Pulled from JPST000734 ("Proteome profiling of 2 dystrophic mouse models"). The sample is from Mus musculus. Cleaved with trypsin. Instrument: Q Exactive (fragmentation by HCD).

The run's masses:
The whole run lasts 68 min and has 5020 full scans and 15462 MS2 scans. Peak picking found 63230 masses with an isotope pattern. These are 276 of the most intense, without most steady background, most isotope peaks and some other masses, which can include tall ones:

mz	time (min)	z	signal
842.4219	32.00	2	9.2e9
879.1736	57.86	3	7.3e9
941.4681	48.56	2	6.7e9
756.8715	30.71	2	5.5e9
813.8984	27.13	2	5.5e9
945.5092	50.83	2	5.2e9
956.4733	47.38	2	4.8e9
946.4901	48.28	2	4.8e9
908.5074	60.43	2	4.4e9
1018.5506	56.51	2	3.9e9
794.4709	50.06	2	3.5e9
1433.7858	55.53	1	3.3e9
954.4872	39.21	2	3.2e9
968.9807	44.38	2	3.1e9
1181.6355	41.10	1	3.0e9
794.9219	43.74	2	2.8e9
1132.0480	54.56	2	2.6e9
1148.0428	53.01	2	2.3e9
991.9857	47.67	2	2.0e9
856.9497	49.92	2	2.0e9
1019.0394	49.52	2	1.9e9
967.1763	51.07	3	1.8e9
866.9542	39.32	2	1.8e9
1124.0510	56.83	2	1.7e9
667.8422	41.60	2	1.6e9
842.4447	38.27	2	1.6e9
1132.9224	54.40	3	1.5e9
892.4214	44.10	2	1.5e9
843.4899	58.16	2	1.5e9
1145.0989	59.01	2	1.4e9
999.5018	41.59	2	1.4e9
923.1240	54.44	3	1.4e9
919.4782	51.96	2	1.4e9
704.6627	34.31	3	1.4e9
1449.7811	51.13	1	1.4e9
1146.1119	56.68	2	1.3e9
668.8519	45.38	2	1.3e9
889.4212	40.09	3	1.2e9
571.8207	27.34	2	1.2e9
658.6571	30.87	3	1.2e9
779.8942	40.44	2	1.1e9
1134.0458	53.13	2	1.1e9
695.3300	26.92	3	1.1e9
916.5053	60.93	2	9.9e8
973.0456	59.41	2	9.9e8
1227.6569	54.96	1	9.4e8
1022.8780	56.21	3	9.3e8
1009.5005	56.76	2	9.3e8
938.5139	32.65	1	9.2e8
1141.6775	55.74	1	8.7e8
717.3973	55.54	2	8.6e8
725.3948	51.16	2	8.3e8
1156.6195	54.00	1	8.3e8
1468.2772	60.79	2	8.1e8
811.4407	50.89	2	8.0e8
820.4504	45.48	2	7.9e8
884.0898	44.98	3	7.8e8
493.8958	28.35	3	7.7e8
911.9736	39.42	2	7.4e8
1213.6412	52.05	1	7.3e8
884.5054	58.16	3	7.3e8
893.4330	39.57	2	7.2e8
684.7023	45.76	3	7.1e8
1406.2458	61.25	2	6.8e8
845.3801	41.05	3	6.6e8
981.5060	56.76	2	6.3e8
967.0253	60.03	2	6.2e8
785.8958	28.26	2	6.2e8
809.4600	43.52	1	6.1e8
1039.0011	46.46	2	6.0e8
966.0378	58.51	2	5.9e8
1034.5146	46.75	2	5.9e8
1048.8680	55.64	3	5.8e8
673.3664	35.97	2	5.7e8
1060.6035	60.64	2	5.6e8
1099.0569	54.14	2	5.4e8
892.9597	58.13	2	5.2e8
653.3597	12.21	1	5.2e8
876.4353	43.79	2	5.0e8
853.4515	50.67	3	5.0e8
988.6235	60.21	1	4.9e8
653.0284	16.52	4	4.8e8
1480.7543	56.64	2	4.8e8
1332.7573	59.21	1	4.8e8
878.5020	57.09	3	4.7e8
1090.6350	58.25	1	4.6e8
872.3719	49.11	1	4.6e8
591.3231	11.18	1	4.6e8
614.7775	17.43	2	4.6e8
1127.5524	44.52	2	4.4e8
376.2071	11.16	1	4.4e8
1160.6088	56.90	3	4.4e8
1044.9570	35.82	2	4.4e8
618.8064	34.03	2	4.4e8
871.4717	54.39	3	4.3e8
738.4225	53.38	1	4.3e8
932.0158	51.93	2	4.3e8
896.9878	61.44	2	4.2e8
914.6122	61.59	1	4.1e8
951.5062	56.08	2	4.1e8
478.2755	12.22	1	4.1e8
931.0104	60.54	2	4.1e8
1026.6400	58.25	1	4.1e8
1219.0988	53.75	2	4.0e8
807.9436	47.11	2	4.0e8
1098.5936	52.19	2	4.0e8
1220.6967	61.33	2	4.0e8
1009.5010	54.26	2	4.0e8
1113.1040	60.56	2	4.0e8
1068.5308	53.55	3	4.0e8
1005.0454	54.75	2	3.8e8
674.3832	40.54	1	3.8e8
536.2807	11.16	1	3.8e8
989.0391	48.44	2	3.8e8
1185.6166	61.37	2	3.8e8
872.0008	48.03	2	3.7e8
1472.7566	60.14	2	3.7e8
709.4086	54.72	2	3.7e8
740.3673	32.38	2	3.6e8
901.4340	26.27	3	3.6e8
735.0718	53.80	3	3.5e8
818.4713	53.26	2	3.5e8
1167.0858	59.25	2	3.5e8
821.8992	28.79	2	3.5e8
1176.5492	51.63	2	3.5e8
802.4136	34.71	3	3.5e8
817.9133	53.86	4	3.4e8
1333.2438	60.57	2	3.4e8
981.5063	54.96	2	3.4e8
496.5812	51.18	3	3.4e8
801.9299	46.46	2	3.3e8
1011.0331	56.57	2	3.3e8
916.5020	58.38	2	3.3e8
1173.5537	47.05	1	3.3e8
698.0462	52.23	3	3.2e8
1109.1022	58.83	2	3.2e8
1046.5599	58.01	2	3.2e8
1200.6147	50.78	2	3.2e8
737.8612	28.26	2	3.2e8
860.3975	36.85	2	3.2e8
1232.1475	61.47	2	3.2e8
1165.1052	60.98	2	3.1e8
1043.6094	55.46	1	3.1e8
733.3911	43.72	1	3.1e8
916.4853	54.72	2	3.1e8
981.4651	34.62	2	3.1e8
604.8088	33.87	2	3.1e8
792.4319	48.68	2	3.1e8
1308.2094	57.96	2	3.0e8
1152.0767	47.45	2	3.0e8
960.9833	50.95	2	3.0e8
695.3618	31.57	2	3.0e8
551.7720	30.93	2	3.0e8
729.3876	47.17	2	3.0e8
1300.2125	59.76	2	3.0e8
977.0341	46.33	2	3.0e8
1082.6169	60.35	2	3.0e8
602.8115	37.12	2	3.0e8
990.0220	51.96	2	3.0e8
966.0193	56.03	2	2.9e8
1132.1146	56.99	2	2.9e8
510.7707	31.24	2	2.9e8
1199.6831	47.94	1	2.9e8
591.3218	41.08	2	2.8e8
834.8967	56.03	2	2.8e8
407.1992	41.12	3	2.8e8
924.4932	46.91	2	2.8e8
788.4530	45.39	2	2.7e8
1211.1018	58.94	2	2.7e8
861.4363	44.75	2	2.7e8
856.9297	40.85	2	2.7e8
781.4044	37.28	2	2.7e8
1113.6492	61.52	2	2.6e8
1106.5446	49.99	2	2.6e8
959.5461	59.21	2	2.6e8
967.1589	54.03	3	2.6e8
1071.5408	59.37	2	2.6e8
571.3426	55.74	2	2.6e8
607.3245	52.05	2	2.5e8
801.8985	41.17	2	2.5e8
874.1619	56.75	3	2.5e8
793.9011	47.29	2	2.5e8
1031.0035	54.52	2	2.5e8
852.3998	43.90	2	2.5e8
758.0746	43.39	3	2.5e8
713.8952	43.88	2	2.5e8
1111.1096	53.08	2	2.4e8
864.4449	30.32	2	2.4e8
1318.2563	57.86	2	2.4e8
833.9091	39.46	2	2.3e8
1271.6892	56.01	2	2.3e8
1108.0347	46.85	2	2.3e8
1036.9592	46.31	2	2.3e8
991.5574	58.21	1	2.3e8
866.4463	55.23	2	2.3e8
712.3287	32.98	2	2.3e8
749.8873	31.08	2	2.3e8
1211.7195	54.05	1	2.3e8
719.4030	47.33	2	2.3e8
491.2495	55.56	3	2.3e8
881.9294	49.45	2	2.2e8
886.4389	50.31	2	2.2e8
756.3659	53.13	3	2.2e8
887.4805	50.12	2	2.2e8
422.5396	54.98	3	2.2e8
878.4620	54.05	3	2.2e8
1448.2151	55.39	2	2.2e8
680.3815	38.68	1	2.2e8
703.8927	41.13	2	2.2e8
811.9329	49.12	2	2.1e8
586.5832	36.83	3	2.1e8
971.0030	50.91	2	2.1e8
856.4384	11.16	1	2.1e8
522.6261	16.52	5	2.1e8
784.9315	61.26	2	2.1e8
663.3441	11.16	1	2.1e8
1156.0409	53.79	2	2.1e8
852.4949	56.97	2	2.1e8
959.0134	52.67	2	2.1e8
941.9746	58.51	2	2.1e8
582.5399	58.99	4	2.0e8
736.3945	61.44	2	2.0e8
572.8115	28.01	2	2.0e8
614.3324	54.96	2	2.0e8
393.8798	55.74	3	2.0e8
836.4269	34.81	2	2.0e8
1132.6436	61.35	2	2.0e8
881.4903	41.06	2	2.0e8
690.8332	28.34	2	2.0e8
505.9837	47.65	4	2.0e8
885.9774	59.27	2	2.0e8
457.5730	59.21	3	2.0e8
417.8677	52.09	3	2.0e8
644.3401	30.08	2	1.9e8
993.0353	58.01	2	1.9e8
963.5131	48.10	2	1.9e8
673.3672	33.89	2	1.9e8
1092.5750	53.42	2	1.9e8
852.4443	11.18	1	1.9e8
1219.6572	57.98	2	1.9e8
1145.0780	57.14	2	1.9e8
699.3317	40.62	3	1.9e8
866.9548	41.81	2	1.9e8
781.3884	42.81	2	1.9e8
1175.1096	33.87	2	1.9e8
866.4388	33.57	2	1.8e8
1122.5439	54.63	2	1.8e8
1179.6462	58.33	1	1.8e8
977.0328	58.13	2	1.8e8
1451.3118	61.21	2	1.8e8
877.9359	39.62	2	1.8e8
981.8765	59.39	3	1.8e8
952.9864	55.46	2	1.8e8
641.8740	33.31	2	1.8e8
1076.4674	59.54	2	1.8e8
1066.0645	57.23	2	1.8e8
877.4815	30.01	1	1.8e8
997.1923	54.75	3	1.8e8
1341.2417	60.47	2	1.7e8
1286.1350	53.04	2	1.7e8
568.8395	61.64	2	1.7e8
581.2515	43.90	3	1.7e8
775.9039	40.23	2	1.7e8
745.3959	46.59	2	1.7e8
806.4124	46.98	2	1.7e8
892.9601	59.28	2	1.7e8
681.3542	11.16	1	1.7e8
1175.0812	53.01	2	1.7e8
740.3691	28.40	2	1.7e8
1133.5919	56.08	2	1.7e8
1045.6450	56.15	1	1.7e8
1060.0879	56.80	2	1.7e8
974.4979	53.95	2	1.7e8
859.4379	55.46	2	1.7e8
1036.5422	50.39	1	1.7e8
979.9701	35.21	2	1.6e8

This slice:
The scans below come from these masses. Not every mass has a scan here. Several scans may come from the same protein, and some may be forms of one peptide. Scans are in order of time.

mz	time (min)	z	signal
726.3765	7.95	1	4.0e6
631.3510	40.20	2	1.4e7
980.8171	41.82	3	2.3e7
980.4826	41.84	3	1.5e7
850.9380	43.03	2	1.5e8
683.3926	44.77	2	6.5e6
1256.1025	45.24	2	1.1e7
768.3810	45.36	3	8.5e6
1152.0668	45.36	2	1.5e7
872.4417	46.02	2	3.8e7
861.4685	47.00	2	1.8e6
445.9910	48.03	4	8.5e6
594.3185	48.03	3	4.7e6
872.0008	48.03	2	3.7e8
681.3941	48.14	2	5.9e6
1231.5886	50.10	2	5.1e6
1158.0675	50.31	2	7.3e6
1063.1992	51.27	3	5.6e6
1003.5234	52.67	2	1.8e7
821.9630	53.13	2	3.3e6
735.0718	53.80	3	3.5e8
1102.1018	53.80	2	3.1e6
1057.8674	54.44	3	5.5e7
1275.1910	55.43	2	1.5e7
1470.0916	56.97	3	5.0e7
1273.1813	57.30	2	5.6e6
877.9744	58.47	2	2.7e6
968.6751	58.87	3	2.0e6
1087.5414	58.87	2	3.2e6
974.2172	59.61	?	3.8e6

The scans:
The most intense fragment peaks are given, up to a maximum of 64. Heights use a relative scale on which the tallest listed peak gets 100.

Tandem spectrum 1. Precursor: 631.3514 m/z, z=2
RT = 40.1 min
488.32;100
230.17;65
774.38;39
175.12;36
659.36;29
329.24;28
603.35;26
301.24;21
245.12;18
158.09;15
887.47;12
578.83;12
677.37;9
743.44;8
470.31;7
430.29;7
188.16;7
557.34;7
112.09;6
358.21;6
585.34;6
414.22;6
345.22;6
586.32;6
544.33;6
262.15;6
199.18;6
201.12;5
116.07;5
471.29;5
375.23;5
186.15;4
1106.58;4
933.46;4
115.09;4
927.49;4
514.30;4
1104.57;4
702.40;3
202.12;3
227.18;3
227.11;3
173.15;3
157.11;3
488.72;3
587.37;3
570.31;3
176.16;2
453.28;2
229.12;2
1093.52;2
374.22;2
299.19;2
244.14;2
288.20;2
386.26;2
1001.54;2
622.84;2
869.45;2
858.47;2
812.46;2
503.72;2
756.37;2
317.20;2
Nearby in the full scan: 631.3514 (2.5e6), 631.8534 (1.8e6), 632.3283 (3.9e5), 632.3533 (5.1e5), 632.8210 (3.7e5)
Assignment: [TMT6plex]-VTNDN[Deamidated]LLSR
Confidence: 0.99
Matched peaks: imm. R-NH3 112.09 | y1-H2O 157.11 | y1-NH3 158.09 | y1 175.12 | internal LL-CO 199.18 | internal LS 201.12 | internal LL 227.18 | internal N[Deamidated]L 229.12 | intact tag 230.17 | y2-H2O 244.14 | y2-NH3 245.12 | y2 262.15 | a1 301.24 | b1 329.24 | y3-NH3 358.21 | y3 375.23 | b2 430.29 | y4-H2O 470.31 | y4-NH3 471.29 | y4 488.32 | b3 544.33 | y5-H2O 585.34 | y5-NH3 586.32 | y5 603.35 | p-NH3(2+) 622.84 | b4 659.36 | b5-H2O 756.37 | b5 774.38 | b6-H2O 869.45 | b6 887.47 | y8 933.46

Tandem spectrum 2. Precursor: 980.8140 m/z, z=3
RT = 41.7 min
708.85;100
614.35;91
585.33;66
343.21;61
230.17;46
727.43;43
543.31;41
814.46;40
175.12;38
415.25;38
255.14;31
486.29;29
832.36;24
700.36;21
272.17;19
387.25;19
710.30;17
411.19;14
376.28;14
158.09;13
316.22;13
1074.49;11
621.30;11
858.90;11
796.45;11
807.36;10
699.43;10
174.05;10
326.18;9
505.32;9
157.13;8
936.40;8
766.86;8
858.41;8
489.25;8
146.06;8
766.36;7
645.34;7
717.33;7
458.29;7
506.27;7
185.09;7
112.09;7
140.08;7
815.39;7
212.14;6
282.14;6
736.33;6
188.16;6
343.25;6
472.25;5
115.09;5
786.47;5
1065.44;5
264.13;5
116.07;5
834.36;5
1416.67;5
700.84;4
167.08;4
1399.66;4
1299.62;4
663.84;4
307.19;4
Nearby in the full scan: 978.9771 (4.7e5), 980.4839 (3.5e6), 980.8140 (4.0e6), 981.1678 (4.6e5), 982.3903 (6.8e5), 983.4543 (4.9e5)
Assignment: [TMT6plex]-NAAGAISPPSEPSDAITC[Carbamidomethyl]RDDLEAPR via the M+1 peak
Confidence: 0.80
Matched peaks: imm. R-NH3 112.09 | y1-NH3 158.09 | internal SP-H2O 167.08 | y1 175.12 | internal SP 185.09 | intact tag 230.17 | y2-NH3 255.14 | internal SPP-H2O 264.13 | y2 272.17 | internal SPP 282.14 | a1 316.22 | y3-NH3 326.18 | y3 343.21 | a2 387.25 | internal PPSE 411.19 | b2 415.25 | a3 458.29 | y4 472.25 | b3 486.29 | b4 543.31 | y5 585.33 | b5 614.35 | a6 699.43 | y6 700.36 | y12(2+) 708.85 | b6 727.43 | y13(2+) 766.36 | y13(2+) 13C 766.86 | a7 786.47 | b7-H2O 796.45 | b7 814.46 | y7 815.39 | y15(2+) 858.41 | y15(2+) 13C 858.90 | y12-NH3 1399.66

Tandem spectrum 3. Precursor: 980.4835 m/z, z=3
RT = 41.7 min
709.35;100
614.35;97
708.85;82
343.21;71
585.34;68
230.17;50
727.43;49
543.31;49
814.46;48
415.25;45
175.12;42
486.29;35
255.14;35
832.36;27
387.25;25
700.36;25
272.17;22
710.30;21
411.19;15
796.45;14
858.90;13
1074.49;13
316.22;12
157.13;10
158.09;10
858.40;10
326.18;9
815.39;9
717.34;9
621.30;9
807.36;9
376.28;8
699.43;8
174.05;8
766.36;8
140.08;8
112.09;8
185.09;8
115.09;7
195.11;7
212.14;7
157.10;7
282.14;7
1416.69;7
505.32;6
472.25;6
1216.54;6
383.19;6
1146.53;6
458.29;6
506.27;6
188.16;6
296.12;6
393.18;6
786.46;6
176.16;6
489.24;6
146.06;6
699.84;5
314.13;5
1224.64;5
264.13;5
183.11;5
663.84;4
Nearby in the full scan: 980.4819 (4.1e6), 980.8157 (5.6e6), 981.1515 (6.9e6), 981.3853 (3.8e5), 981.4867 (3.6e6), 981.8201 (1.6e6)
Assignment: [TMT6plex]-NAAGAISPPSEPSDAITC[Carbamidomethyl]RDDLEAPR
Confidence: 0.99
Matched peaks: imm. R-NH3 112.09 | internal SP-CO 157.10 | y1-NH3 158.09 | y1 175.12 | internal SP 185.09 | internal PP 195.11 | intact tag 230.17 | y2-NH3 255.14 | internal SPP-H2O 264.13 | y2 272.17 | internal SPP 282.14 | internal PSE-H2O 296.12 | internal PSE 314.13 | a1 316.22 | y3-NH3 326.18 | y3 343.21 | a2 387.25 | internal PPSE 411.19 | b2 415.25 | a3 458.29 | y4 472.25 | b3 486.29 | b4 543.31 | y5 585.34 | b5 614.35 | a6 699.43 | y12-H2O(2+) 699.84 | y6 700.36 | y12(2+) 708.85 | y12(2+) 13C 709.35 | b6 727.43 | y13(2+) 766.36 | a7 786.46 | b7-H2O 796.45 | b7 814.46 | y7 815.39 | y15(2+) 858.40 | y15(2+) 13C 858.90 | b11 1224.64 | y12 1416.69

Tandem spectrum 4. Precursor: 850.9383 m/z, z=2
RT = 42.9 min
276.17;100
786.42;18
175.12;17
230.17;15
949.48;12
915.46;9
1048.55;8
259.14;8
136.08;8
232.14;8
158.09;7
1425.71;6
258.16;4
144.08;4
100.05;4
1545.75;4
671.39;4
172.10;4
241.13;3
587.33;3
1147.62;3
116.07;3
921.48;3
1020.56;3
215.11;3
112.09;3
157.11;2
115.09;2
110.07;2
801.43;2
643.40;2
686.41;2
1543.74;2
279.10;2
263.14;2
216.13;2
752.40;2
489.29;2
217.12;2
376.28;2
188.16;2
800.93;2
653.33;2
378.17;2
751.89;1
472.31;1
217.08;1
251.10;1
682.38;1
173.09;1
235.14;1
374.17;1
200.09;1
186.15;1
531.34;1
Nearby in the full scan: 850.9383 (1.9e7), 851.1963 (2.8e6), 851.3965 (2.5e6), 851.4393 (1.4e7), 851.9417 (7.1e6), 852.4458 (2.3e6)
Assignment: [TMT6plex]-VNK[Succinyl]DYVVYDTR
Confidence: 0.90
Matched peaks: imm. R-NH3 112.09 | imm. Y 136.08 | y1-H2O 157.11 | y1-NH3 158.09 | y1 175.12 | internal DT 217.08 | intact tag 230.17 | internal YV-CO 235.14 | internal DY-CO 251.10 | y2-H2O 258.16 | y2-NH3 259.14 | internal YV 263.14 | y2 276.17 | internal DY 279.10 | y3-NH3 374.17 | internal DYV 378.17 | a3 643.40 | y5 653.33 | b3 671.39 | y6 752.40 | b4 786.42 | y7 915.46 | a5 921.48 | b5 949.48 | a6 1020.56 | b6 1048.55 | b7 1147.62 | b9 1425.71

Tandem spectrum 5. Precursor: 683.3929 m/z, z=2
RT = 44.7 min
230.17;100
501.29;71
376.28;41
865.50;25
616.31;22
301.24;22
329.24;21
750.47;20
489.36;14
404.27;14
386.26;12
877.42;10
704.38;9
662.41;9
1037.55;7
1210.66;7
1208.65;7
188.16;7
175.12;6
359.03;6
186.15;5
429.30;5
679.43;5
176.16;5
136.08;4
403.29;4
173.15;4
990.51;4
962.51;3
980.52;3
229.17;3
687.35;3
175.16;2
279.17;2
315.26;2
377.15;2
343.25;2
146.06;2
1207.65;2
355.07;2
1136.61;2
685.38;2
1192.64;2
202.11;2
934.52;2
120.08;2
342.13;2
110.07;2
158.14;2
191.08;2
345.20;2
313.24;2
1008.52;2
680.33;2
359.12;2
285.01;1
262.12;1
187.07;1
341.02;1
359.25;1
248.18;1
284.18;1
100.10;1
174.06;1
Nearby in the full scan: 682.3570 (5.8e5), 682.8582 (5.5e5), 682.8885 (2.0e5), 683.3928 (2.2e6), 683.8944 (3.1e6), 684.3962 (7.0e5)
Assignment: [TMT6plex]-VGDDAW[Trp->Kynurenin]IK[TMT6plex]
Confidence: 0.90
Matched peaks: internal DA 187.07 | intact tag 230.17 | internal AW[Trp->Kynurenin] 262.12 | a1 301.24 | b1 329.24 | internal GDDA 359.12 | y1-NH3 359.25 | y1 376.28 | internal DAW[Trp->Kynurenin] 377.15 | b2 386.26 | y2 489.36 | b3 501.29 | b4 616.31 | y3-NH3 662.41 | y3 679.43 | b5 687.35 | y4 750.47 | y5 865.50 | b6 877.42 | y6-H2O 962.51 | y6 980.52 | b7 990.51 | y7 1037.55

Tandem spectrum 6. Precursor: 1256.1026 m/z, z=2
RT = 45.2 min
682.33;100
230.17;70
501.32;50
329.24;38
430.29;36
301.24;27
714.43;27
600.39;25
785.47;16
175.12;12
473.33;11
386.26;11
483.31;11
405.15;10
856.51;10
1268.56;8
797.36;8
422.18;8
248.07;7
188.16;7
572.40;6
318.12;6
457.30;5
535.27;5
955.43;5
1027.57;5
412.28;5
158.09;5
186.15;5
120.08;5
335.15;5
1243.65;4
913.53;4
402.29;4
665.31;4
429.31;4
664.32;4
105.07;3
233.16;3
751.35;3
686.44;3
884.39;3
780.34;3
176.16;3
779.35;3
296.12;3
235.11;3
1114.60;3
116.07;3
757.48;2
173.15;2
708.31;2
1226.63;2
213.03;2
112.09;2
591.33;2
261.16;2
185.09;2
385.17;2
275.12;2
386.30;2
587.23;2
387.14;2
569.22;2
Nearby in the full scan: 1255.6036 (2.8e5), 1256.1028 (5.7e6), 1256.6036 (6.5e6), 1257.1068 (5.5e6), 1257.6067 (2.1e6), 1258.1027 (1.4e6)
Assignment: [TMT6plex]-VTAVNAAGNSEPSEASN[Deamidated]FISC[Carbamidomethyl]R
Confidence: 0.99
Matched peaks: imm. R-NH3 112.09 | imm. F 120.08 | y1-NH3 158.09 | y1 175.12 | internal PS 185.09 | intact tag 230.17 | internal FI-CO 233.16 | internal SC[Carbamidomethyl] 248.07 | internal FI 261.16 | a1 301.24 | y2-NH3 318.12 | b1 329.24 | y2 335.15 | internal PSEA 385.17 | a2 402.29 | y3-NH3 405.15 | b2-H2O 412.28 | y3 422.18 | b2 430.29 | a3 473.33 | b3-H2O 483.31 | b3 501.32 | y4 535.27 | a4 572.40 | internal PSEASN[Deamidated] 587.23 | b4 600.39 | y5-H2O 664.32 | y5-NH3 665.31 | y5 682.33 | a5 686.44 | b5 714.43 | a6 757.48 | y6-H2O 779.35 | y6-NH3 780.34 | b6 785.47 | y6 797.36 | b7 856.51 | y7 884.39 | b8 913.53 | y8 955.43 | b9 1027.57 | b10 1114.60 | b11-NH3 1226.63 | b11 1243.65 | y11 1268.56

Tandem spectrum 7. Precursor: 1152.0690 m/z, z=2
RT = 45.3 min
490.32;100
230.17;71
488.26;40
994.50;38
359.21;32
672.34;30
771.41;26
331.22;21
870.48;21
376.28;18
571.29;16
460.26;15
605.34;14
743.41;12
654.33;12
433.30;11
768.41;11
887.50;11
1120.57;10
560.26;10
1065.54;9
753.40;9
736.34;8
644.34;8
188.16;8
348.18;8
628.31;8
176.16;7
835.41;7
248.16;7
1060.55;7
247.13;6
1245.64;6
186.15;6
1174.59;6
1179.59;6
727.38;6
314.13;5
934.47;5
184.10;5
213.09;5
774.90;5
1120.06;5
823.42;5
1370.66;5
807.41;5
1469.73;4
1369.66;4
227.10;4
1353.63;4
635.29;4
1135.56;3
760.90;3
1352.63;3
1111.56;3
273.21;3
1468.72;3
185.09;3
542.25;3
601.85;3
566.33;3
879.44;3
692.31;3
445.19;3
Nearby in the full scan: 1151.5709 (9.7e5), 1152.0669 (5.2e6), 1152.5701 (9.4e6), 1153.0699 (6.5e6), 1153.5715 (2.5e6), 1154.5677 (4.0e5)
Assignment: [TMT6plex]-EEM[Oxidation]TVVW[Trp->Kynurenin]NAPEYDGGK[TMT6plex]
Confidence: 0.90
Matched peaks: internal PE 227.10 | intact tag 230.17 | a1 331.22 | b1 359.21 | y1 376.28 | y2 433.30 | a2 460.26 | b2 488.26 | y3 490.32 | b3-CH4SO 571.29 | y4 605.34 | b3 635.29 | b4-CH4SO 672.34 | b4 736.34 | y5 768.41 | b5-CH4SO 771.41 | a5 807.41 | b5 835.41 | b6-CH4SO 870.48 | y6-H2O 879.44 | b6 934.47 | y7 994.50 | b7-CH4SO 1060.55 | y8 1065.54 | p-CH4SO(2+) 1120.06 | p-CH4SO(2+) 13C 1120.57 | b8-CH4SO 1174.59 | y9 1179.59 | b9-CH4SO 1245.64 | y10-NH3 1352.63 | y10-NH3 13C 1353.63 | y10 1369.66 | y10 13C 1370.66 | y11 1468.72 | y11 13C 1469.73

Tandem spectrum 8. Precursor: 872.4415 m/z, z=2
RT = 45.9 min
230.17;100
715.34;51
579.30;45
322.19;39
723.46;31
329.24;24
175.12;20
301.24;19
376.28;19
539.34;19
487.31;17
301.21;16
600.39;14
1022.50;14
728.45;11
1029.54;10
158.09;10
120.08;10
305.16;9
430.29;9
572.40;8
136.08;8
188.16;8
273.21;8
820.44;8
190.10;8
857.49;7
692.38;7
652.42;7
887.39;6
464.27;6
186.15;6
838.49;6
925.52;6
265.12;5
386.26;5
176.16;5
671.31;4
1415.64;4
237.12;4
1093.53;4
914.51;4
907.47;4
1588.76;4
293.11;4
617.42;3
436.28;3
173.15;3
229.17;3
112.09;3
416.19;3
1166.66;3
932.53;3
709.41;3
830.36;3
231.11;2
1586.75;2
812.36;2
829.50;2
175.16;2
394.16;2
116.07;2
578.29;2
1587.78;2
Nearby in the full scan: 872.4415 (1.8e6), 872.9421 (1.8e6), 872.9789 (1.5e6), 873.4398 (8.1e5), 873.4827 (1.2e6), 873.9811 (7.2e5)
Assignment: [TMT6plex]-VTGLQEGN[Deamidated]TYEFR
Confidence: 0.99
Matched peaks: imm. R-NH3 112.09 | imm. F 120.08 | imm. Y 136.08 | y1-NH3 158.09 | y1 175.12 | intact tag 230.17 | internal TY-CO 237.12 | internal TY 265.12 | internal YE 293.11 | a1 301.24 | y2-NH3 305.16 | y2 322.19 | b1 329.24 | internal TYE 394.16 | b2 430.29 | b3 487.31 | a4 572.40 | b4 600.39 | y5 715.34 | b5 728.45 | y6-H2O 812.36 | a6 829.50 | y6 830.36 | b6 857.49 | y7 887.39 | b7 914.51 | b8 1029.54 | y12 1415.64

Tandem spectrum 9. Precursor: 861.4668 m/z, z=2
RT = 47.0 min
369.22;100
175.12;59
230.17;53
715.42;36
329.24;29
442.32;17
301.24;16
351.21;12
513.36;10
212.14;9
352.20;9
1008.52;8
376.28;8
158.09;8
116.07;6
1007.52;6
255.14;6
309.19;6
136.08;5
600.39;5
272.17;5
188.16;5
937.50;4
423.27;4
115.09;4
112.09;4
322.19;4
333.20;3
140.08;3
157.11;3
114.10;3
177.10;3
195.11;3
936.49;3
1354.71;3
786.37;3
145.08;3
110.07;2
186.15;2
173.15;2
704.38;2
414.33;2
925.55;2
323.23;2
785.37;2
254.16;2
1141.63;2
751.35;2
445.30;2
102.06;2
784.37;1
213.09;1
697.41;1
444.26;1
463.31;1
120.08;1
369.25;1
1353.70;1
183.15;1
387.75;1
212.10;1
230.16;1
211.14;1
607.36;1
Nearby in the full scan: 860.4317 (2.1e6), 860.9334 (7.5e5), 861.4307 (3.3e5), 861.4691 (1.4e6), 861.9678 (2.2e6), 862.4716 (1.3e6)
Assignment: [TMT6plex]-VLASDPLSEPDPPR
Confidence: 0.99
Matched peaks: imm. E 102.06 | imm. R-NH3 112.09 | y1-H2O 157.11 | y1-NH3 158.09 | y1 175.12 | internal PL-CO 183.15 | internal PP 195.11 | internal PL 211.14 | internal DP 213.09 | intact tag 230.17 | y2-H2O 254.16 | y2-NH3 255.14 | y2 272.17 | a1 301.24 | b1 329.24 | y3-H2O 351.21 | y3-NH3 352.20 | y3 369.22 | a2 414.33 | b2 442.32 | b3 513.36 | b4 600.39 | b5-H2O 697.41 | b5 715.42 | b7 925.55 | y9 1007.52 | b9 1141.63 | b11 1353.70

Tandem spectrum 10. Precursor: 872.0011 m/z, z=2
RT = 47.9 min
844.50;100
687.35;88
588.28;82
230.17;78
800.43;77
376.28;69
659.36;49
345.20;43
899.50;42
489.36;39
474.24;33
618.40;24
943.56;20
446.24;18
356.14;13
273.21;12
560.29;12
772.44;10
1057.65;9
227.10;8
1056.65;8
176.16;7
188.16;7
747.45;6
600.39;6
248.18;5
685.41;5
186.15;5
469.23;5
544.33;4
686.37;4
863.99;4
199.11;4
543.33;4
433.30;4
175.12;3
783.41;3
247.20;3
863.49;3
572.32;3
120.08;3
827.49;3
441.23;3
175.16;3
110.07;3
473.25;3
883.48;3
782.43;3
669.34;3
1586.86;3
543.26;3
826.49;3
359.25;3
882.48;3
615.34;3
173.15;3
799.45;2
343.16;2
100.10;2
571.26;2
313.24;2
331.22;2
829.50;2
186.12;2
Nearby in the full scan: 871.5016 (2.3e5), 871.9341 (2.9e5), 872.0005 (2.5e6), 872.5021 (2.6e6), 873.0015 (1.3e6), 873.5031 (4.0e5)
Assignment: [TMT6plex]-DENVIVPEEIK[TMT6plex]
Confidence: 0.99
Matched peaks: internal PE-CO 199.11 | internal PE 227.10 | intact tag 230.17 | internal ENV 343.16 | b1 345.20 | internal PEE 356.14 | y1-NH3 359.25 | y1 376.28 | a2 446.24 | internal PEEI 469.23 | b2 474.24 | y2 489.36 | a3 560.29 | b3-NH3 571.26 | b3 588.28 | y3-H2O 600.39 | y3 618.40 | a4 659.36 | b4-H2O 669.34 | b4 687.35 | y4 747.45 | a5 772.44 | b5-H2O 782.43 | b5-NH3 783.41 | b5 800.43 | y5-H2O 826.49 | y5 844.50 | p-NH3(2+) 863.49 | p-NH3(2+) 13C 863.99 | b6-NH3 882.48 | b6-NH3 13C 883.48 | b6 899.50 | y6 943.56 | y7 1056.65 | y7 13C 1057.65

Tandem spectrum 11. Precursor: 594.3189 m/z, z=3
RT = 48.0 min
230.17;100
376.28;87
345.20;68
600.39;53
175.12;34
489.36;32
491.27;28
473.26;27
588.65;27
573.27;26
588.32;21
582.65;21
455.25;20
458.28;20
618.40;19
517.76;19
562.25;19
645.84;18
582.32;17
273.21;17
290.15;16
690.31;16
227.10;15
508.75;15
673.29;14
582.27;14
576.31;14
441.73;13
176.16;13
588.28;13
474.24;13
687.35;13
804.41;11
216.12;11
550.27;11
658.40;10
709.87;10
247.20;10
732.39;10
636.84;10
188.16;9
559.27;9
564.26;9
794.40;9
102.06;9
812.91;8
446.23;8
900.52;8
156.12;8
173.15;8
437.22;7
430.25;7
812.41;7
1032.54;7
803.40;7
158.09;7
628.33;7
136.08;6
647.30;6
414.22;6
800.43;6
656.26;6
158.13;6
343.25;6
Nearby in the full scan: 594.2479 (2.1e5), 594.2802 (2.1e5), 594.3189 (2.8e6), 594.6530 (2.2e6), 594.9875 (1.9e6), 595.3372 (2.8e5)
Compared with scan 10, this peptide measures about 37.95 Da heavier. Recurring here: scan 10's b1, b2, b3, b4, b5, y1, y2 and y3.
Assignment: [TMT6plex]-DENVIVPEEIK[TMT6plex] and a calcium ion in place of two protons (+37.947 Da), position not fixed by the fragments
Confidence: 0.90
Matched peaks: imm. E 102.06 | intact tag 230.17 | b1 345.20 | y1 376.28 | y5(2+) 441.73 | b2 474.24 | y2 489.36 | y6(2+) 491.27 | b3 588.28 | p-NH3(3+) 588.65 | y3-H2O 600.39 | y3 618.40 | y9-NH3(2+) 645.84 | b4 687.35 | y10-H2O(2+) 709.87 | b5 800.43

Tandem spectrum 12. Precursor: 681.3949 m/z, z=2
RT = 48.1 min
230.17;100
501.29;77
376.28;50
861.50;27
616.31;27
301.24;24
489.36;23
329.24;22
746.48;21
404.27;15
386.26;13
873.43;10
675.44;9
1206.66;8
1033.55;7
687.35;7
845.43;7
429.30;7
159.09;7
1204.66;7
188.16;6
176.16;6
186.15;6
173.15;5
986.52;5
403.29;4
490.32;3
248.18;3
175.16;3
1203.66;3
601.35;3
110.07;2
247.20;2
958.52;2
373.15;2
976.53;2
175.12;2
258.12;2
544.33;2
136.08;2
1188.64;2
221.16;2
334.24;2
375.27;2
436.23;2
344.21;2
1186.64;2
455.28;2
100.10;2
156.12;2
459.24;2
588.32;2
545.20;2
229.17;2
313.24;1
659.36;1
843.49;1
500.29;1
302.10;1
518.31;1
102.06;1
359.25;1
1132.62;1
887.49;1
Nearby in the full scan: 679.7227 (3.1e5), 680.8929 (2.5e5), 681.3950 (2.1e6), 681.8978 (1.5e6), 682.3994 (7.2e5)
Relative to scan 5, the neutral mass is about 4.00 Da lighter. The peaks in common include scan 5's b1, b2, b3, b4, b5, y1 and y2. Moved by the same mass: that scan's b6 to 873.43, b7 to 986.52, y3 to 675.44, y4 to 746.48, y5 to 861.50.
Assignment: [TMT6plex]-VGDDAWIK[TMT6plex]
Confidence: 0.99
Matched peaks: imm. W 159.09 | intact tag 230.17 | internal AW 258.12 | a1 301.24 | internal DDA 302.10 | b1 329.24 | y1-NH3 359.25 | internal DAW 373.15 | y1 376.28 | b2 386.26 | y2 489.36 | b3 501.29 | a4 588.32 | b4 616.31 | a5 659.36 | y3 675.44 | b5 687.35 | y4 746.48 | y5-H2O 843.49 | a6 845.43 | y5 861.50 | b6 873.43 | y6-H2O 958.52 | y6 976.53 | b7 986.52 | y7 1033.55

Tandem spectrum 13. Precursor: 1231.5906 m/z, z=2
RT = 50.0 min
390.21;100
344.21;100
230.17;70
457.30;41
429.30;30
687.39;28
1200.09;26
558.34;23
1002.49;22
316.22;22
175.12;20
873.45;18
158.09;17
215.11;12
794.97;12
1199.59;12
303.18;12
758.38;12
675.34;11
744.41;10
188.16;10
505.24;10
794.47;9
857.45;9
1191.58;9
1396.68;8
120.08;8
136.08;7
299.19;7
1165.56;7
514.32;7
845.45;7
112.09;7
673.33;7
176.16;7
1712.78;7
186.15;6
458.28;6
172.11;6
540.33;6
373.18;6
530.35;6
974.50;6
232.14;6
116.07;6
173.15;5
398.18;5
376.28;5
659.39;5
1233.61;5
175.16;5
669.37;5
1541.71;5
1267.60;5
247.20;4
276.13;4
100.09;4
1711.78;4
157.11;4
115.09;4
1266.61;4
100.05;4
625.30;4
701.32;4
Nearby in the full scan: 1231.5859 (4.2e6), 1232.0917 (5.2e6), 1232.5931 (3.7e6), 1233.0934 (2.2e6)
Assignment: [TMT6plex]-NLTEGEEYTFQVM[Oxidation]AVN[Deamidated]SAGR
Confidence: 0.99
Matched peaks: imm. R-NH3 112.09 | imm. F 120.08 | imm. Y 136.08 | y1-H2O 157.11 | y1-NH3 158.09 | y1 175.12 | y2-NH3 215.11 | intact tag 230.17 | y2 232.14 | internal FQ 276.13 | y3 303.18 | a1 316.22 | b1 344.21 | y4-NH3 373.18 | y4 390.21 | a2 429.30 | b2 457.30 | y5 505.24 | a3 530.35 | b3-H2O 540.33 | b3 558.34 | a4 659.39 | b4-H2O 669.37 | y7 675.34 | b4 687.39 | b5 744.41 | y8-CH4SO 758.38 | a6 845.45 | y9-CH4SO 857.45 | b6 873.45 | a7 974.50 | b7 1002.49 | b8 1165.56 | p-CH4SO(2+) 1199.59 | p-CH4SO(2+) 13C 1200.09 | y12-CH4SO 1233.61 | b9 1266.61 | b9 13C 1267.60 | y13-CH4SO 1396.68 | y16-CH4SO 1711.78 | y16-CH4SO 13C 1712.78

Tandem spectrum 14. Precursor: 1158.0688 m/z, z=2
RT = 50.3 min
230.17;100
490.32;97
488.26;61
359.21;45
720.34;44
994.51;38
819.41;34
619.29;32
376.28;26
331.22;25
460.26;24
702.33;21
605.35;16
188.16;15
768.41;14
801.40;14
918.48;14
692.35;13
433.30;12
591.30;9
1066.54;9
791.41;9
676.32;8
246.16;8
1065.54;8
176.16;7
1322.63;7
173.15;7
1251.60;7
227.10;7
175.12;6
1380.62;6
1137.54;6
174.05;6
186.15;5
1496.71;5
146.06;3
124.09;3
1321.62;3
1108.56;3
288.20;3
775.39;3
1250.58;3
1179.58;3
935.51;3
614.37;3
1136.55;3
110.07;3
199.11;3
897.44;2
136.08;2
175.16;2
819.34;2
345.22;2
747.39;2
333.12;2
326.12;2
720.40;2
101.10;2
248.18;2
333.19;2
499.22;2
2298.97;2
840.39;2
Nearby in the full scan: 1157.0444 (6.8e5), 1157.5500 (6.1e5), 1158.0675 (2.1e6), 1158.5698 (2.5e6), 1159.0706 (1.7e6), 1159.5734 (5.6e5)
Relative to scan 7, this peptide measures about 12.00 Da heavier. The peaks in common include that scan's y1, y2, y3, y4, y5, y7, y8 and y9.
Assignment: [TMT6plex]-EEMTVVW[Dioxidation]NAPEYDGGK[TMT6plex]
Confidence: 0.90
Matched peaks: imm. Y 136.08 | internal PE-CO 199.11 | internal PE 227.10 | intact tag 230.17 | a1 331.22 | internal W[Dioxidation]N 333.12 | b1 359.21 | y1 376.28 | y2 433.30 | a2 460.26 | b2 488.26 | y3 490.32 | a3 591.30 | y4 605.35 | b3 619.29 | a4 692.35 | b4-H2O 702.33 | b4 720.34 | y5 768.41 | a5 791.41 | b5-H2O 801.40 | b5 819.41 | b6 918.48 | y7 994.51 | y8 1065.54 | y8 13C 1066.54 | a7 1108.56 | b7 1136.55 | y9 1179.58 | b8 1250.58 | b9 1321.62 | y10-NH3 1380.62 | y11 1496.71

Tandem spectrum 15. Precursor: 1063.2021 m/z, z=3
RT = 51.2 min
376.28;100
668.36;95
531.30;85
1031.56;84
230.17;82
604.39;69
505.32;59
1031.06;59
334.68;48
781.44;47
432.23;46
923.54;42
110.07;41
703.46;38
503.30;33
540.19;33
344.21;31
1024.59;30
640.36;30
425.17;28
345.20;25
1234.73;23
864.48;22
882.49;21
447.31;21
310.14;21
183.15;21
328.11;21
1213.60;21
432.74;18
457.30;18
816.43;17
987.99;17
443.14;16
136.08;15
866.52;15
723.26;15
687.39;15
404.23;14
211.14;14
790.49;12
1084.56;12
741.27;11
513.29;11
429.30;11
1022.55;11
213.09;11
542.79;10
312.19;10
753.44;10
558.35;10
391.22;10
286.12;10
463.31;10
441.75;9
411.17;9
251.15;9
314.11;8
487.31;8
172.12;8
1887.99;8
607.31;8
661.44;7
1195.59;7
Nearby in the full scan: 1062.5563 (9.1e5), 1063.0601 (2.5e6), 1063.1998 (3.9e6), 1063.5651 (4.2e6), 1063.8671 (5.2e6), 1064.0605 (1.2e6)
Assignment: [TMT6plex]-DSVHLTW[Oxidation]EPPDDDGGSPLTGYVVEK[TMT6plex]
Confidence: 0.90
Matched peaks: imm. H 110.07 | imm. Y 136.08 | internal PL-CO 183.15 | internal PL 211.14 | internal PD 213.09 | intact tag 230.17 | internal HL 251.15 | internal PPD 310.14 | internal PLT 312.19 | internal PDD 328.11 | b4(2+) 334.68 | b1 345.20 | y1 376.28 | b5(2+) 391.22 | a2 404.23 | internal PPDD 425.17 | b2 432.23 | b6-H2O(2+) 432.74 | b6(2+) 441.75 | internal PDDD 443.14 | y2-H2O 487.31 | a3 503.30 | y2 505.32 | b3-H2O 513.29 | b3 531.30 | internal PPDDD 540.19 | b7(2+) 542.79 | y3 604.39 | b8(2+) 607.31 | a4 640.36 | b4 668.36 | y4 703.46 | a5 753.44 | b5 781.44 | b6-H2O 864.48 | y5 866.52 | b6 882.49 | y6 923.54 | y17(2+) 987.99 | y7 1024.59 | b7 1084.56 | b8-H2O 1195.59 | b8 1213.60 | y9 1234.73

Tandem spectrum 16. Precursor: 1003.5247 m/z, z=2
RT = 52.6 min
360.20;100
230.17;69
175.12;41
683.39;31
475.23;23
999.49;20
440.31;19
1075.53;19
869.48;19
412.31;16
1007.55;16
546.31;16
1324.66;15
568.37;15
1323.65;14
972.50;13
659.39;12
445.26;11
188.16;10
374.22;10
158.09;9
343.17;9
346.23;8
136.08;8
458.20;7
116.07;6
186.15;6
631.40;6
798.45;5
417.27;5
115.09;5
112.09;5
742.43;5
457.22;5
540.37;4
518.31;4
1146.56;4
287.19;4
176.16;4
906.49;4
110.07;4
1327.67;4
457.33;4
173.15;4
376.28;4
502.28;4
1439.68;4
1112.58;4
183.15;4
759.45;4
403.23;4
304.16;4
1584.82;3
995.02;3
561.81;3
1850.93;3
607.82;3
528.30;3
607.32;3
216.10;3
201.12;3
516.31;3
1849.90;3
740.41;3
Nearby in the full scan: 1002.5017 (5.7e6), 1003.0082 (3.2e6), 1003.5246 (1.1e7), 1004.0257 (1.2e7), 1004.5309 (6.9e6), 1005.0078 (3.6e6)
Assignment: [TMT6plex]-PLQDGGSDITNYIVER
Confidence: 0.99
Matched peaks: imm. R-NH3 112.09 | imm. Y 136.08 | y1-NH3 158.09 | y1 175.12 | intact tag 230.17 | y2 304.16 | y3 403.23 | a2 412.31 | b2 440.31 | y4 516.31 | a3 540.37 | b3 568.37 | b4 683.39 | b5 740.41 | p-NH3(2+) 995.02 | b8 999.49 | y8 1007.55 | b9 1112.58 | y12 1323.65 | y12 13C 1324.66 | b11 1327.67

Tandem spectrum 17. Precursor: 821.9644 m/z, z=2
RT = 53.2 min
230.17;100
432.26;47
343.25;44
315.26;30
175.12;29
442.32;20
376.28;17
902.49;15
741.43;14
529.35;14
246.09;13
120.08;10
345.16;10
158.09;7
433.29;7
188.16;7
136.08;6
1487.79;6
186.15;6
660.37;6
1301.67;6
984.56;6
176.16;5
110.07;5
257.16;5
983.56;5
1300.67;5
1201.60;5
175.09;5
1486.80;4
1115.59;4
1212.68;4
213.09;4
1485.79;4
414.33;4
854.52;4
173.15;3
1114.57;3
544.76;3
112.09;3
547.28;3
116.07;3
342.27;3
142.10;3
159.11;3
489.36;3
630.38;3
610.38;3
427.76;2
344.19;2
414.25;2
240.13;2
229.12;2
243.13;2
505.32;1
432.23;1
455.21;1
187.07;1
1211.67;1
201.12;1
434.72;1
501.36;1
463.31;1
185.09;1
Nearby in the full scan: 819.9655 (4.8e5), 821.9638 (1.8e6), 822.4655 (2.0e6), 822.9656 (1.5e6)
Assignment: [TMT6plex]-IVSPDLQ[Deamidated]LDASVR
Confidence: 0.99
Matched peaks: imm. R-NH3 112.09 | y1-NH3 158.09 | y1 175.12 | internal SP 185.09 | internal DA 187.07 | internal DL-CO 201.12 | internal PD 213.09 | internal DL 229.12 | intact tag 230.17 | internal LQ[Deamidated] 243.13 | y2-NH3 257.16 | a1 315.26 | b1 343.25 | y3-NH3 344.19 | y4-H2O 414.25 | a2 414.33 | y4 432.26 | b2 442.32 | internal PDLQ[Deamidated] 455.21 | a3 501.36 | b3 529.35 | y5 547.28 | y6 660.37 | b5 741.43 | b6 854.52 | y8 902.49 | b7 983.56 | b7 13C 984.56 | y10 1114.57 | y10 13C 1115.59 | y11 1201.60 | b9 1211.67 | y12 1300.67 | y12 13C 1301.67

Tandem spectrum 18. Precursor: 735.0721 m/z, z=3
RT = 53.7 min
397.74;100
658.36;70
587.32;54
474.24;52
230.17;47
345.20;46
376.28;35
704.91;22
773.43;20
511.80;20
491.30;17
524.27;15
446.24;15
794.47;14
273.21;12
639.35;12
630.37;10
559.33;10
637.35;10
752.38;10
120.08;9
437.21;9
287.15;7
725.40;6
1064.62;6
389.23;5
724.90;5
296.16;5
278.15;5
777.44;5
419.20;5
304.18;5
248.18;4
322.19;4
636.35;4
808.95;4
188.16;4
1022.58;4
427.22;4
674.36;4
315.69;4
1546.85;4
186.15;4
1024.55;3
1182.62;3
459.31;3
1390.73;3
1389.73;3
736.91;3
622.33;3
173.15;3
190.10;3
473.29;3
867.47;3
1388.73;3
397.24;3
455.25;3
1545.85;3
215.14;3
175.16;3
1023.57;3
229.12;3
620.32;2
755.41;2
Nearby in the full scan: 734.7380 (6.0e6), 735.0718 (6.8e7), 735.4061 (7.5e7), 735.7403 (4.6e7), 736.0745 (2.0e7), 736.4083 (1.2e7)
Assignment: [TMT6plex]-DELAPPTLDLDFRDK[TMT6plex]
Confidence: 0.99
Matched peaks: imm. F 120.08 | internal TL 215.14 | internal LD 229.12 | intact tag 230.17 | internal PPT-H2O 278.15 | internal PPT 296.16 | internal FR 304.18 | y3-NH3(2+) 315.69 | b1 345.20 | y1 376.28 | y4-NH3(2+) 389.23 | y4(2+) 397.74 | internal DFR 419.20 | internal PTLD 427.22 | a2 446.24 | y5(2+) 455.25 | y2-H2O 473.29 | b2 474.24 | y2 491.30 | y6(2+) 511.80 | internal PPTLD 524.27 | a3 559.33 | b3 587.32 | a4 630.37 | b4 658.36 | y10(2+) 724.90 | y10(2+) 13C 725.40 | b5 755.41 | y11(2+) 773.43 | y4-NH3 777.44 | y4 794.47 | y12(2+) 808.95 | y6 1022.58 | y11 1545.85 | y11 13C 1546.85

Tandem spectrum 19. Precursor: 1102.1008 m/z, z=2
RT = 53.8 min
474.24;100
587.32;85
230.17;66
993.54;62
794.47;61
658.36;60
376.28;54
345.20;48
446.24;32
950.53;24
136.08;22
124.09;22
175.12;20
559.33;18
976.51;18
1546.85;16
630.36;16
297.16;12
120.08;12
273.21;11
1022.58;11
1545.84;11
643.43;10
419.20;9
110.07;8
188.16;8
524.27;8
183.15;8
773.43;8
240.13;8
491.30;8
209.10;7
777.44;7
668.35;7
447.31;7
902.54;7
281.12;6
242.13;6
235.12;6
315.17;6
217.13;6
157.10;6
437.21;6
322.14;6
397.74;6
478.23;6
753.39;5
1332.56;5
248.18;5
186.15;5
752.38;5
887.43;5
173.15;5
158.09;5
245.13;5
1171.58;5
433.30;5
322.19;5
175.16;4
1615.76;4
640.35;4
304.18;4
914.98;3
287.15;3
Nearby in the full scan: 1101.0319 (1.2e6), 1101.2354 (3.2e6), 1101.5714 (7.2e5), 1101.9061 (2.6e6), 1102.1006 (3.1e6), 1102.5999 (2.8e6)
The same neutral mass as scan 18, at another charge and at about the same time. The peaks in common include that scan's b3, b4, y1, y2, y4, y6, y11 and y11(2+).
Assignment: [TMT6plex]-DELAPPTLDLDFRDK[TMT6plex]
Confidence: 0.99
Matched peaks: imm. F 120.08 | intact tag 230.17 | internal FR 304.18 | b1 345.20 | y1 376.28 | internal DFR 419.20 | a2 446.24 | b2 474.24 | y2 491.30 | internal PPTLD 524.27 | a3 559.33 | b3 587.32 | a4 630.36 | b4-H2O 640.35 | b4 658.36 | y11(2+) 773.43 | y4-NH3 777.44 | y4 794.47 | y6 1022.58 | y11 1545.84 | y11 13C 1546.85

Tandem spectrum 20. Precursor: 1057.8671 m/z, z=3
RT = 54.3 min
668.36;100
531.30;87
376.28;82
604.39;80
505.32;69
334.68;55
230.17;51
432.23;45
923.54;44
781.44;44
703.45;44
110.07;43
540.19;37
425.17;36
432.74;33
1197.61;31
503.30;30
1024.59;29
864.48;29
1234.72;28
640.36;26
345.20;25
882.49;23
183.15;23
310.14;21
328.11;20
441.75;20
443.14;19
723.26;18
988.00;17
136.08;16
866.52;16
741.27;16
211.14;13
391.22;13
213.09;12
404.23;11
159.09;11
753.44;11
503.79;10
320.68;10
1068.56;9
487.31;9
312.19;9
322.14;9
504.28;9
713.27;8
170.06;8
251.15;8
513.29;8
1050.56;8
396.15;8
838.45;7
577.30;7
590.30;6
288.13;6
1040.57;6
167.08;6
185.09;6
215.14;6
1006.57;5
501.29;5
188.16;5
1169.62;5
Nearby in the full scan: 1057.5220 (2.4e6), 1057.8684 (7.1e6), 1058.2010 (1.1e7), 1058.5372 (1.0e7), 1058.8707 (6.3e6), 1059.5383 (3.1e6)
Compared with scan 15, the neutral mass is about 16.01 Da lighter. Recurring here: scan 15's y2, y3, y4, y5, y6, y7, y9 and y17(2+). Shifted by that mass: scan 15's b7 to 1068.56, b8 to 1197.61.
Assignment: [TMT6plex]-DSVHLTWEPPDDDGGSPLTGYVVEK[TMT6plex]
Confidence: 0.99
Matched peaks: imm. H 110.07 | imm. Y 136.08 | imm. W 159.09 | internal SP-H2O 167.08 | internal PL-CO 183.15 | internal SP 185.09 | internal PL 211.14 | internal PD 213.09 | internal LT 215.14 | intact tag 230.17 | internal HL 251.15 | internal TW 288.13 | internal PPD 310.14 | internal PLT 312.19 | internal TGY 322.14 | internal PDD 328.11 | b4(2+) 334.68 | b1 345.20 | y1 376.28 | b5(2+) 391.22 | a2 404.23 | internal PPDD 425.17 | b2 432.23 | b6-H2O(2+) 432.74 | b6(2+) 441.75 | internal PDDD 443.14 | y2-H2O 487.31 | a3 503.30 | y7-H2O(2+) 503.79 | y2 505.32 | b3-H2O 513.29 | b3 531.30 | internal PPDDD 540.19 | b8-H2O(2+) 590.30 | y3 604.39 | a4 640.36 | b4 668.36 | y4 703.45 | a5 753.44 | b5 781.44 | b6-H2O 864.48 | y5 866.52 | b6 882.49 | y6 923.54 | y17(2+) 988.00 | y7-H2O 1006.57 | y7 1024.59 | a7 1040.57 | b7-H2O 1050.56 | b7 1068.56 | a8 1169.62 | b8 1197.61 | y9 1234.72

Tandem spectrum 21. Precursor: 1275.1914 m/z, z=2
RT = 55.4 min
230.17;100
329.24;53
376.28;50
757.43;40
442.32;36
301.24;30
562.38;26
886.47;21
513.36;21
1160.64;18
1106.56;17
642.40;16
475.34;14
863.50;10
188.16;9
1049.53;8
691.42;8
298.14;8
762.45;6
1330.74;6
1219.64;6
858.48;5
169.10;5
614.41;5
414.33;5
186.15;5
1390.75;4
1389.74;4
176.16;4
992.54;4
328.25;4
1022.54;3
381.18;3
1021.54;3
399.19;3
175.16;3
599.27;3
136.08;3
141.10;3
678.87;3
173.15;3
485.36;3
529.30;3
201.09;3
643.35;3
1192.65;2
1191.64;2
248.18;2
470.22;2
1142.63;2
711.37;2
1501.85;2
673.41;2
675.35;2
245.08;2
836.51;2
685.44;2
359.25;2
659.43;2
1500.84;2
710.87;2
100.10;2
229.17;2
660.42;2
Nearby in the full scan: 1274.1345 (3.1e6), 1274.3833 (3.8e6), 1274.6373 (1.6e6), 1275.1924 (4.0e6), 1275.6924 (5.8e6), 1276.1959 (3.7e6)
Assignment: [TMT6plex]-VLAEN[Deamidated]EYGIGLPAETAESVK[TMT6plex]
Confidence: 0.99
Matched peaks: imm. Y 136.08 | internal PA-CO 141.10 | internal PA 169.10 | internal AE 201.09 | intact tag 230.17 | internal EN[Deamidated] 245.08 | internal PAE 298.14 | a1 301.24 | b1 329.24 | y1-NH3 359.25 | y1 376.28 | internal PAET 399.19 | a2 414.33 | b2 442.32 | internal PAETA 470.22 | y2 475.34 | a3 485.36 | b3 513.36 | y3 562.38 | internal PAETAE 599.27 | a4 614.41 | b4 642.40 | y4-H2O 673.41 | y4 691.42 | b5 757.43 | y5 762.45 | a6 858.48 | y6 863.50 | b6 886.47 | y7 992.54 | a7 1021.54 | a7 13C 1022.54 | b7 1049.53 | b8 1106.56 | y9-H2O 1142.63 | y9 1160.64 | a9 1191.64 | a9 13C 1192.65 | b9 1219.64 | y11 1330.74 | b11 1389.74 | b11 13C 1390.75 | y13 1500.84 | y13 13C 1501.85

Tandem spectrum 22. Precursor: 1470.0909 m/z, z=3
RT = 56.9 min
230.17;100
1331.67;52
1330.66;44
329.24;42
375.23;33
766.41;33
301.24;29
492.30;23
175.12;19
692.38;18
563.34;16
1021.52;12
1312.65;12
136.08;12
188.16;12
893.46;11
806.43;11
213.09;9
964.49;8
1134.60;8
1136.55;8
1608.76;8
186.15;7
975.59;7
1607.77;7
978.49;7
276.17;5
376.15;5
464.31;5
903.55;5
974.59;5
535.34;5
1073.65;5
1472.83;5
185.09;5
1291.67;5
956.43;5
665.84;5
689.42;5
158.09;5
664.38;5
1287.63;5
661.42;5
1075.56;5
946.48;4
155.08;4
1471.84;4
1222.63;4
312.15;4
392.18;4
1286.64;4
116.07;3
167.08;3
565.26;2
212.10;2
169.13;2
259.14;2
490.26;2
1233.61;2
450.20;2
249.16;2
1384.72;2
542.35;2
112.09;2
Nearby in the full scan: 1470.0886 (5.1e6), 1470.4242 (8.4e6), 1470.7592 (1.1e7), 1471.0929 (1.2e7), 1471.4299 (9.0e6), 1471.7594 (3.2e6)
Assignment: [TMT6plex]-VYAENSAGLSSPSDPSK[TMT6plex]FTLAVSPVDPPGTPDYIDVTR
Confidence: 0.99
Matched peaks: imm. R-NH3 112.09 | imm. Y 136.08 | internal PG 155.08 | y1-NH3 158.09 | internal SP-H2O 167.08 | y1 175.12 | internal SP 185.09 | internal DP 213.09 | intact tag 230.17 | y2-NH3 259.14 | y2 276.17 | a1 301.24 | internal PVD 312.15 | b1 329.24 | y3 375.23 | internal PDY 376.15 | internal DYI 392.18 | a2 464.31 | y4 490.26 | b2 492.30 | a3 535.34 | internal PSK[TMT6plex] 542.35 | b3 563.34 | internal PPGTPD 565.26 | a4 664.38 | y12(2+) 665.84 | internal PSK[TMT6plex]F 689.42 | b4 692.38 | y6 766.41 | b5 806.43 | b6 893.46 | internal PSK[TMT6plex]FTL 903.55 | b7-H2O 946.48 | b7 964.49 | y8 978.49 | b8 1021.52 | b9 1134.60 | y10 1136.55 | y11 1233.61 | y12-H2O 1312.65 | y12 1330.66 | y12 13C 1331.67 | b14 1607.77 | b14 13C 1608.76

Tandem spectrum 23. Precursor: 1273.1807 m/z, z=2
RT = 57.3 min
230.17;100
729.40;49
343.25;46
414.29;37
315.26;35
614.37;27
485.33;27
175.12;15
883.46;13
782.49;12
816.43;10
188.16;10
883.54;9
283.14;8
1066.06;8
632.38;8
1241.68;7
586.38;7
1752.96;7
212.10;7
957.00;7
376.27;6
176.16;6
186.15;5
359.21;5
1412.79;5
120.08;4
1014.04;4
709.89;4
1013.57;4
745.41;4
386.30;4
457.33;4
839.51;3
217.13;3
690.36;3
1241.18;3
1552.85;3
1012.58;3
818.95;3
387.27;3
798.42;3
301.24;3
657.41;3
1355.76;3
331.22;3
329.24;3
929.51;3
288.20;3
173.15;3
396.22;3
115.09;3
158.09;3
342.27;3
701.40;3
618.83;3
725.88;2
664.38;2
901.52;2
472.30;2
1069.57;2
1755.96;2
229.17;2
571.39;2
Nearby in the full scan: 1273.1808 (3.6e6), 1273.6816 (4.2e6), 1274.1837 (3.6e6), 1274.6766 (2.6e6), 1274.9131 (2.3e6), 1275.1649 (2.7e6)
Assignment: [TMT6plex]-IAAEN[Deamidated]SIGM[Oxidation]GPFVETPNALVIR
Confidence: 0.99
Matched peaks: imm. F 120.08 | y1-NH3 158.09 | y1 175.12 | internal PN 212.10 | intact tag 230.17 | internal PNA 283.14 | y2 288.20 | a1 315.26 | b1 343.25 | a2 386.30 | y3 387.27 | internal PNAL 396.22 | b2 414.29 | a3 457.33 | b3 485.33 | y5 571.39 | a4 586.38 | b4 614.37 | a5 701.40 | b5 729.40 | y7 782.49 | b6-H2O 798.42 | b6 816.43 | y8 883.54 | a7 901.52 | b7 929.51 | y9 1012.58 | b9-CH4SO 1069.57 | p-CH4SO(2+) 1241.18 | y11-NH3 1241.68 | y12 1355.76 | y13 1412.79 | y15-CH4SO 1552.85 | y17-CH4SO 1752.96

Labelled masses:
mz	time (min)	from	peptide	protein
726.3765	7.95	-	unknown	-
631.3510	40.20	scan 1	[TMT6plex]-VTNDN[Deamidated]LLSR	Ttn
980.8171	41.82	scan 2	[TMT6plex]-NAAGAISPPSEPSDAITC[Carbamidomethyl]RDDLEAPR via the M+1 peak (uncertain)	Ttn, if the peptide is right
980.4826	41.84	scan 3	[TMT6plex]-NAAGAISPPSEPSDAITC[Carbamidomethyl]RDDLEAPR	Ttn
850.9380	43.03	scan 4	[TMT6plex]-VNK[Succinyl]DYVVYDTR	Ttn
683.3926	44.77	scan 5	[TMT6plex]-VGDDAW[Trp->Kynurenin]IK[TMT6plex]	Ttn
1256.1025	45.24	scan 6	[TMT6plex]-VTAVNAAGNSEPSEASN[Deamidated]FISC[Carbamidomethyl]R	Ttn
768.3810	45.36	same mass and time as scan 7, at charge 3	[TMT6plex]-EEM[Oxidation]TVVW[Trp->Kynurenin]NAPEYDGGK[TMT6plex]	Ttn
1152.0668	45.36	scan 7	[TMT6plex]-EEM[Oxidation]TVVW[Trp->Kynurenin]NAPEYDGGK[TMT6plex]	Ttn
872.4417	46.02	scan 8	[TMT6plex]-VTGLQEGN[Deamidated]TYEFR	Ttn
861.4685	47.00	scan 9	[TMT6plex]-VLASDPLSEPDPPR	Ttn
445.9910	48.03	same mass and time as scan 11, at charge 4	[TMT6plex]-DENVIVPEEIK[TMT6plex] and a calcium ion in place of two protons (+37.947 Da), position not fixed by the fragments	Ttn
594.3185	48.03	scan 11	[TMT6plex]-DENVIVPEEIK[TMT6plex] + a calcium ion in place of two protons (+37.947 Da) (site open)	Ttn
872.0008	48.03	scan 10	[TMT6plex]-DENVIVPEEIK[TMT6plex]	Ttn
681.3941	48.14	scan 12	[TMT6plex]-VGDDAWIK[TMT6plex]	Ttn
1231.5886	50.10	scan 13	[TMT6plex]-NLTEGEEYTFQVM[Oxidation]AVN[Deamidated]SAGR	Ttn
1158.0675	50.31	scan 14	[TMT6plex]-EEMTVVW[Dioxidation]NAPEYDGGK[TMT6plex]	Ttn
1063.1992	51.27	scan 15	[TMT6plex]-DSVHLTW[Oxidation]EPPDDDGGSPLTGYVVEK[TMT6plex]	Ttn
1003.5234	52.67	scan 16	[TMT6plex]-PLQDGGSDITNYIVER	Ttn
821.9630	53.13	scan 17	[TMT6plex]-IVSPDLQ[Deamidated]LDASVR	Ttn
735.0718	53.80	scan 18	[TMT6plex]-DELAPPTLDLDFRDK[TMT6plex]	Ttn
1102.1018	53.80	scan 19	[TMT6plex]-DELAPPTLDLDFRDK[TMT6plex]	Ttn
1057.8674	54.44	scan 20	[TMT6plex]-DSVHLTWEPPDDDGGSPLTGYVVEK[TMT6plex]	Ttn
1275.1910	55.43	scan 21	[TMT6plex]-VLAEN[Deamidated]EYGIGLPAETAESVK[TMT6plex]	Ttn
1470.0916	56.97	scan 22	[TMT6plex]-VYAENSAGLSSPSDPSK[TMT6plex]FTLAVSPVDPPGTPDYIDVTR	Ttn
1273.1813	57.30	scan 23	[TMT6plex]-IAAEN[Deamidated]SIGM[Oxidation]GPFVETPNALVIR	Ttn
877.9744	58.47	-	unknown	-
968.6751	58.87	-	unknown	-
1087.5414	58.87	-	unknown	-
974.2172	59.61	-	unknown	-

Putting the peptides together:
- Scans 1, 3, 4, 5, 6, 7, 8, 9, 10, 11, 12, 13, 14, 15, 16, 17, 18, 19, 20, 21, 22 and 23: 17 peptides of Titin (Ttn, A2ASS6). These scans cover residues 15291-15315, 16505-16515, 18308-18320, 18479-18500, 18555-18563, 18602-18616, 20199-20214, 20579-20592, 22422-22434, 22503-22510, 22815-22834, 23224-23249, 23814-23833, 24450-24465, 29620-29657, 31078-31088 and 31104-31125 of its 35213 residues. Scan 2 may belong here too.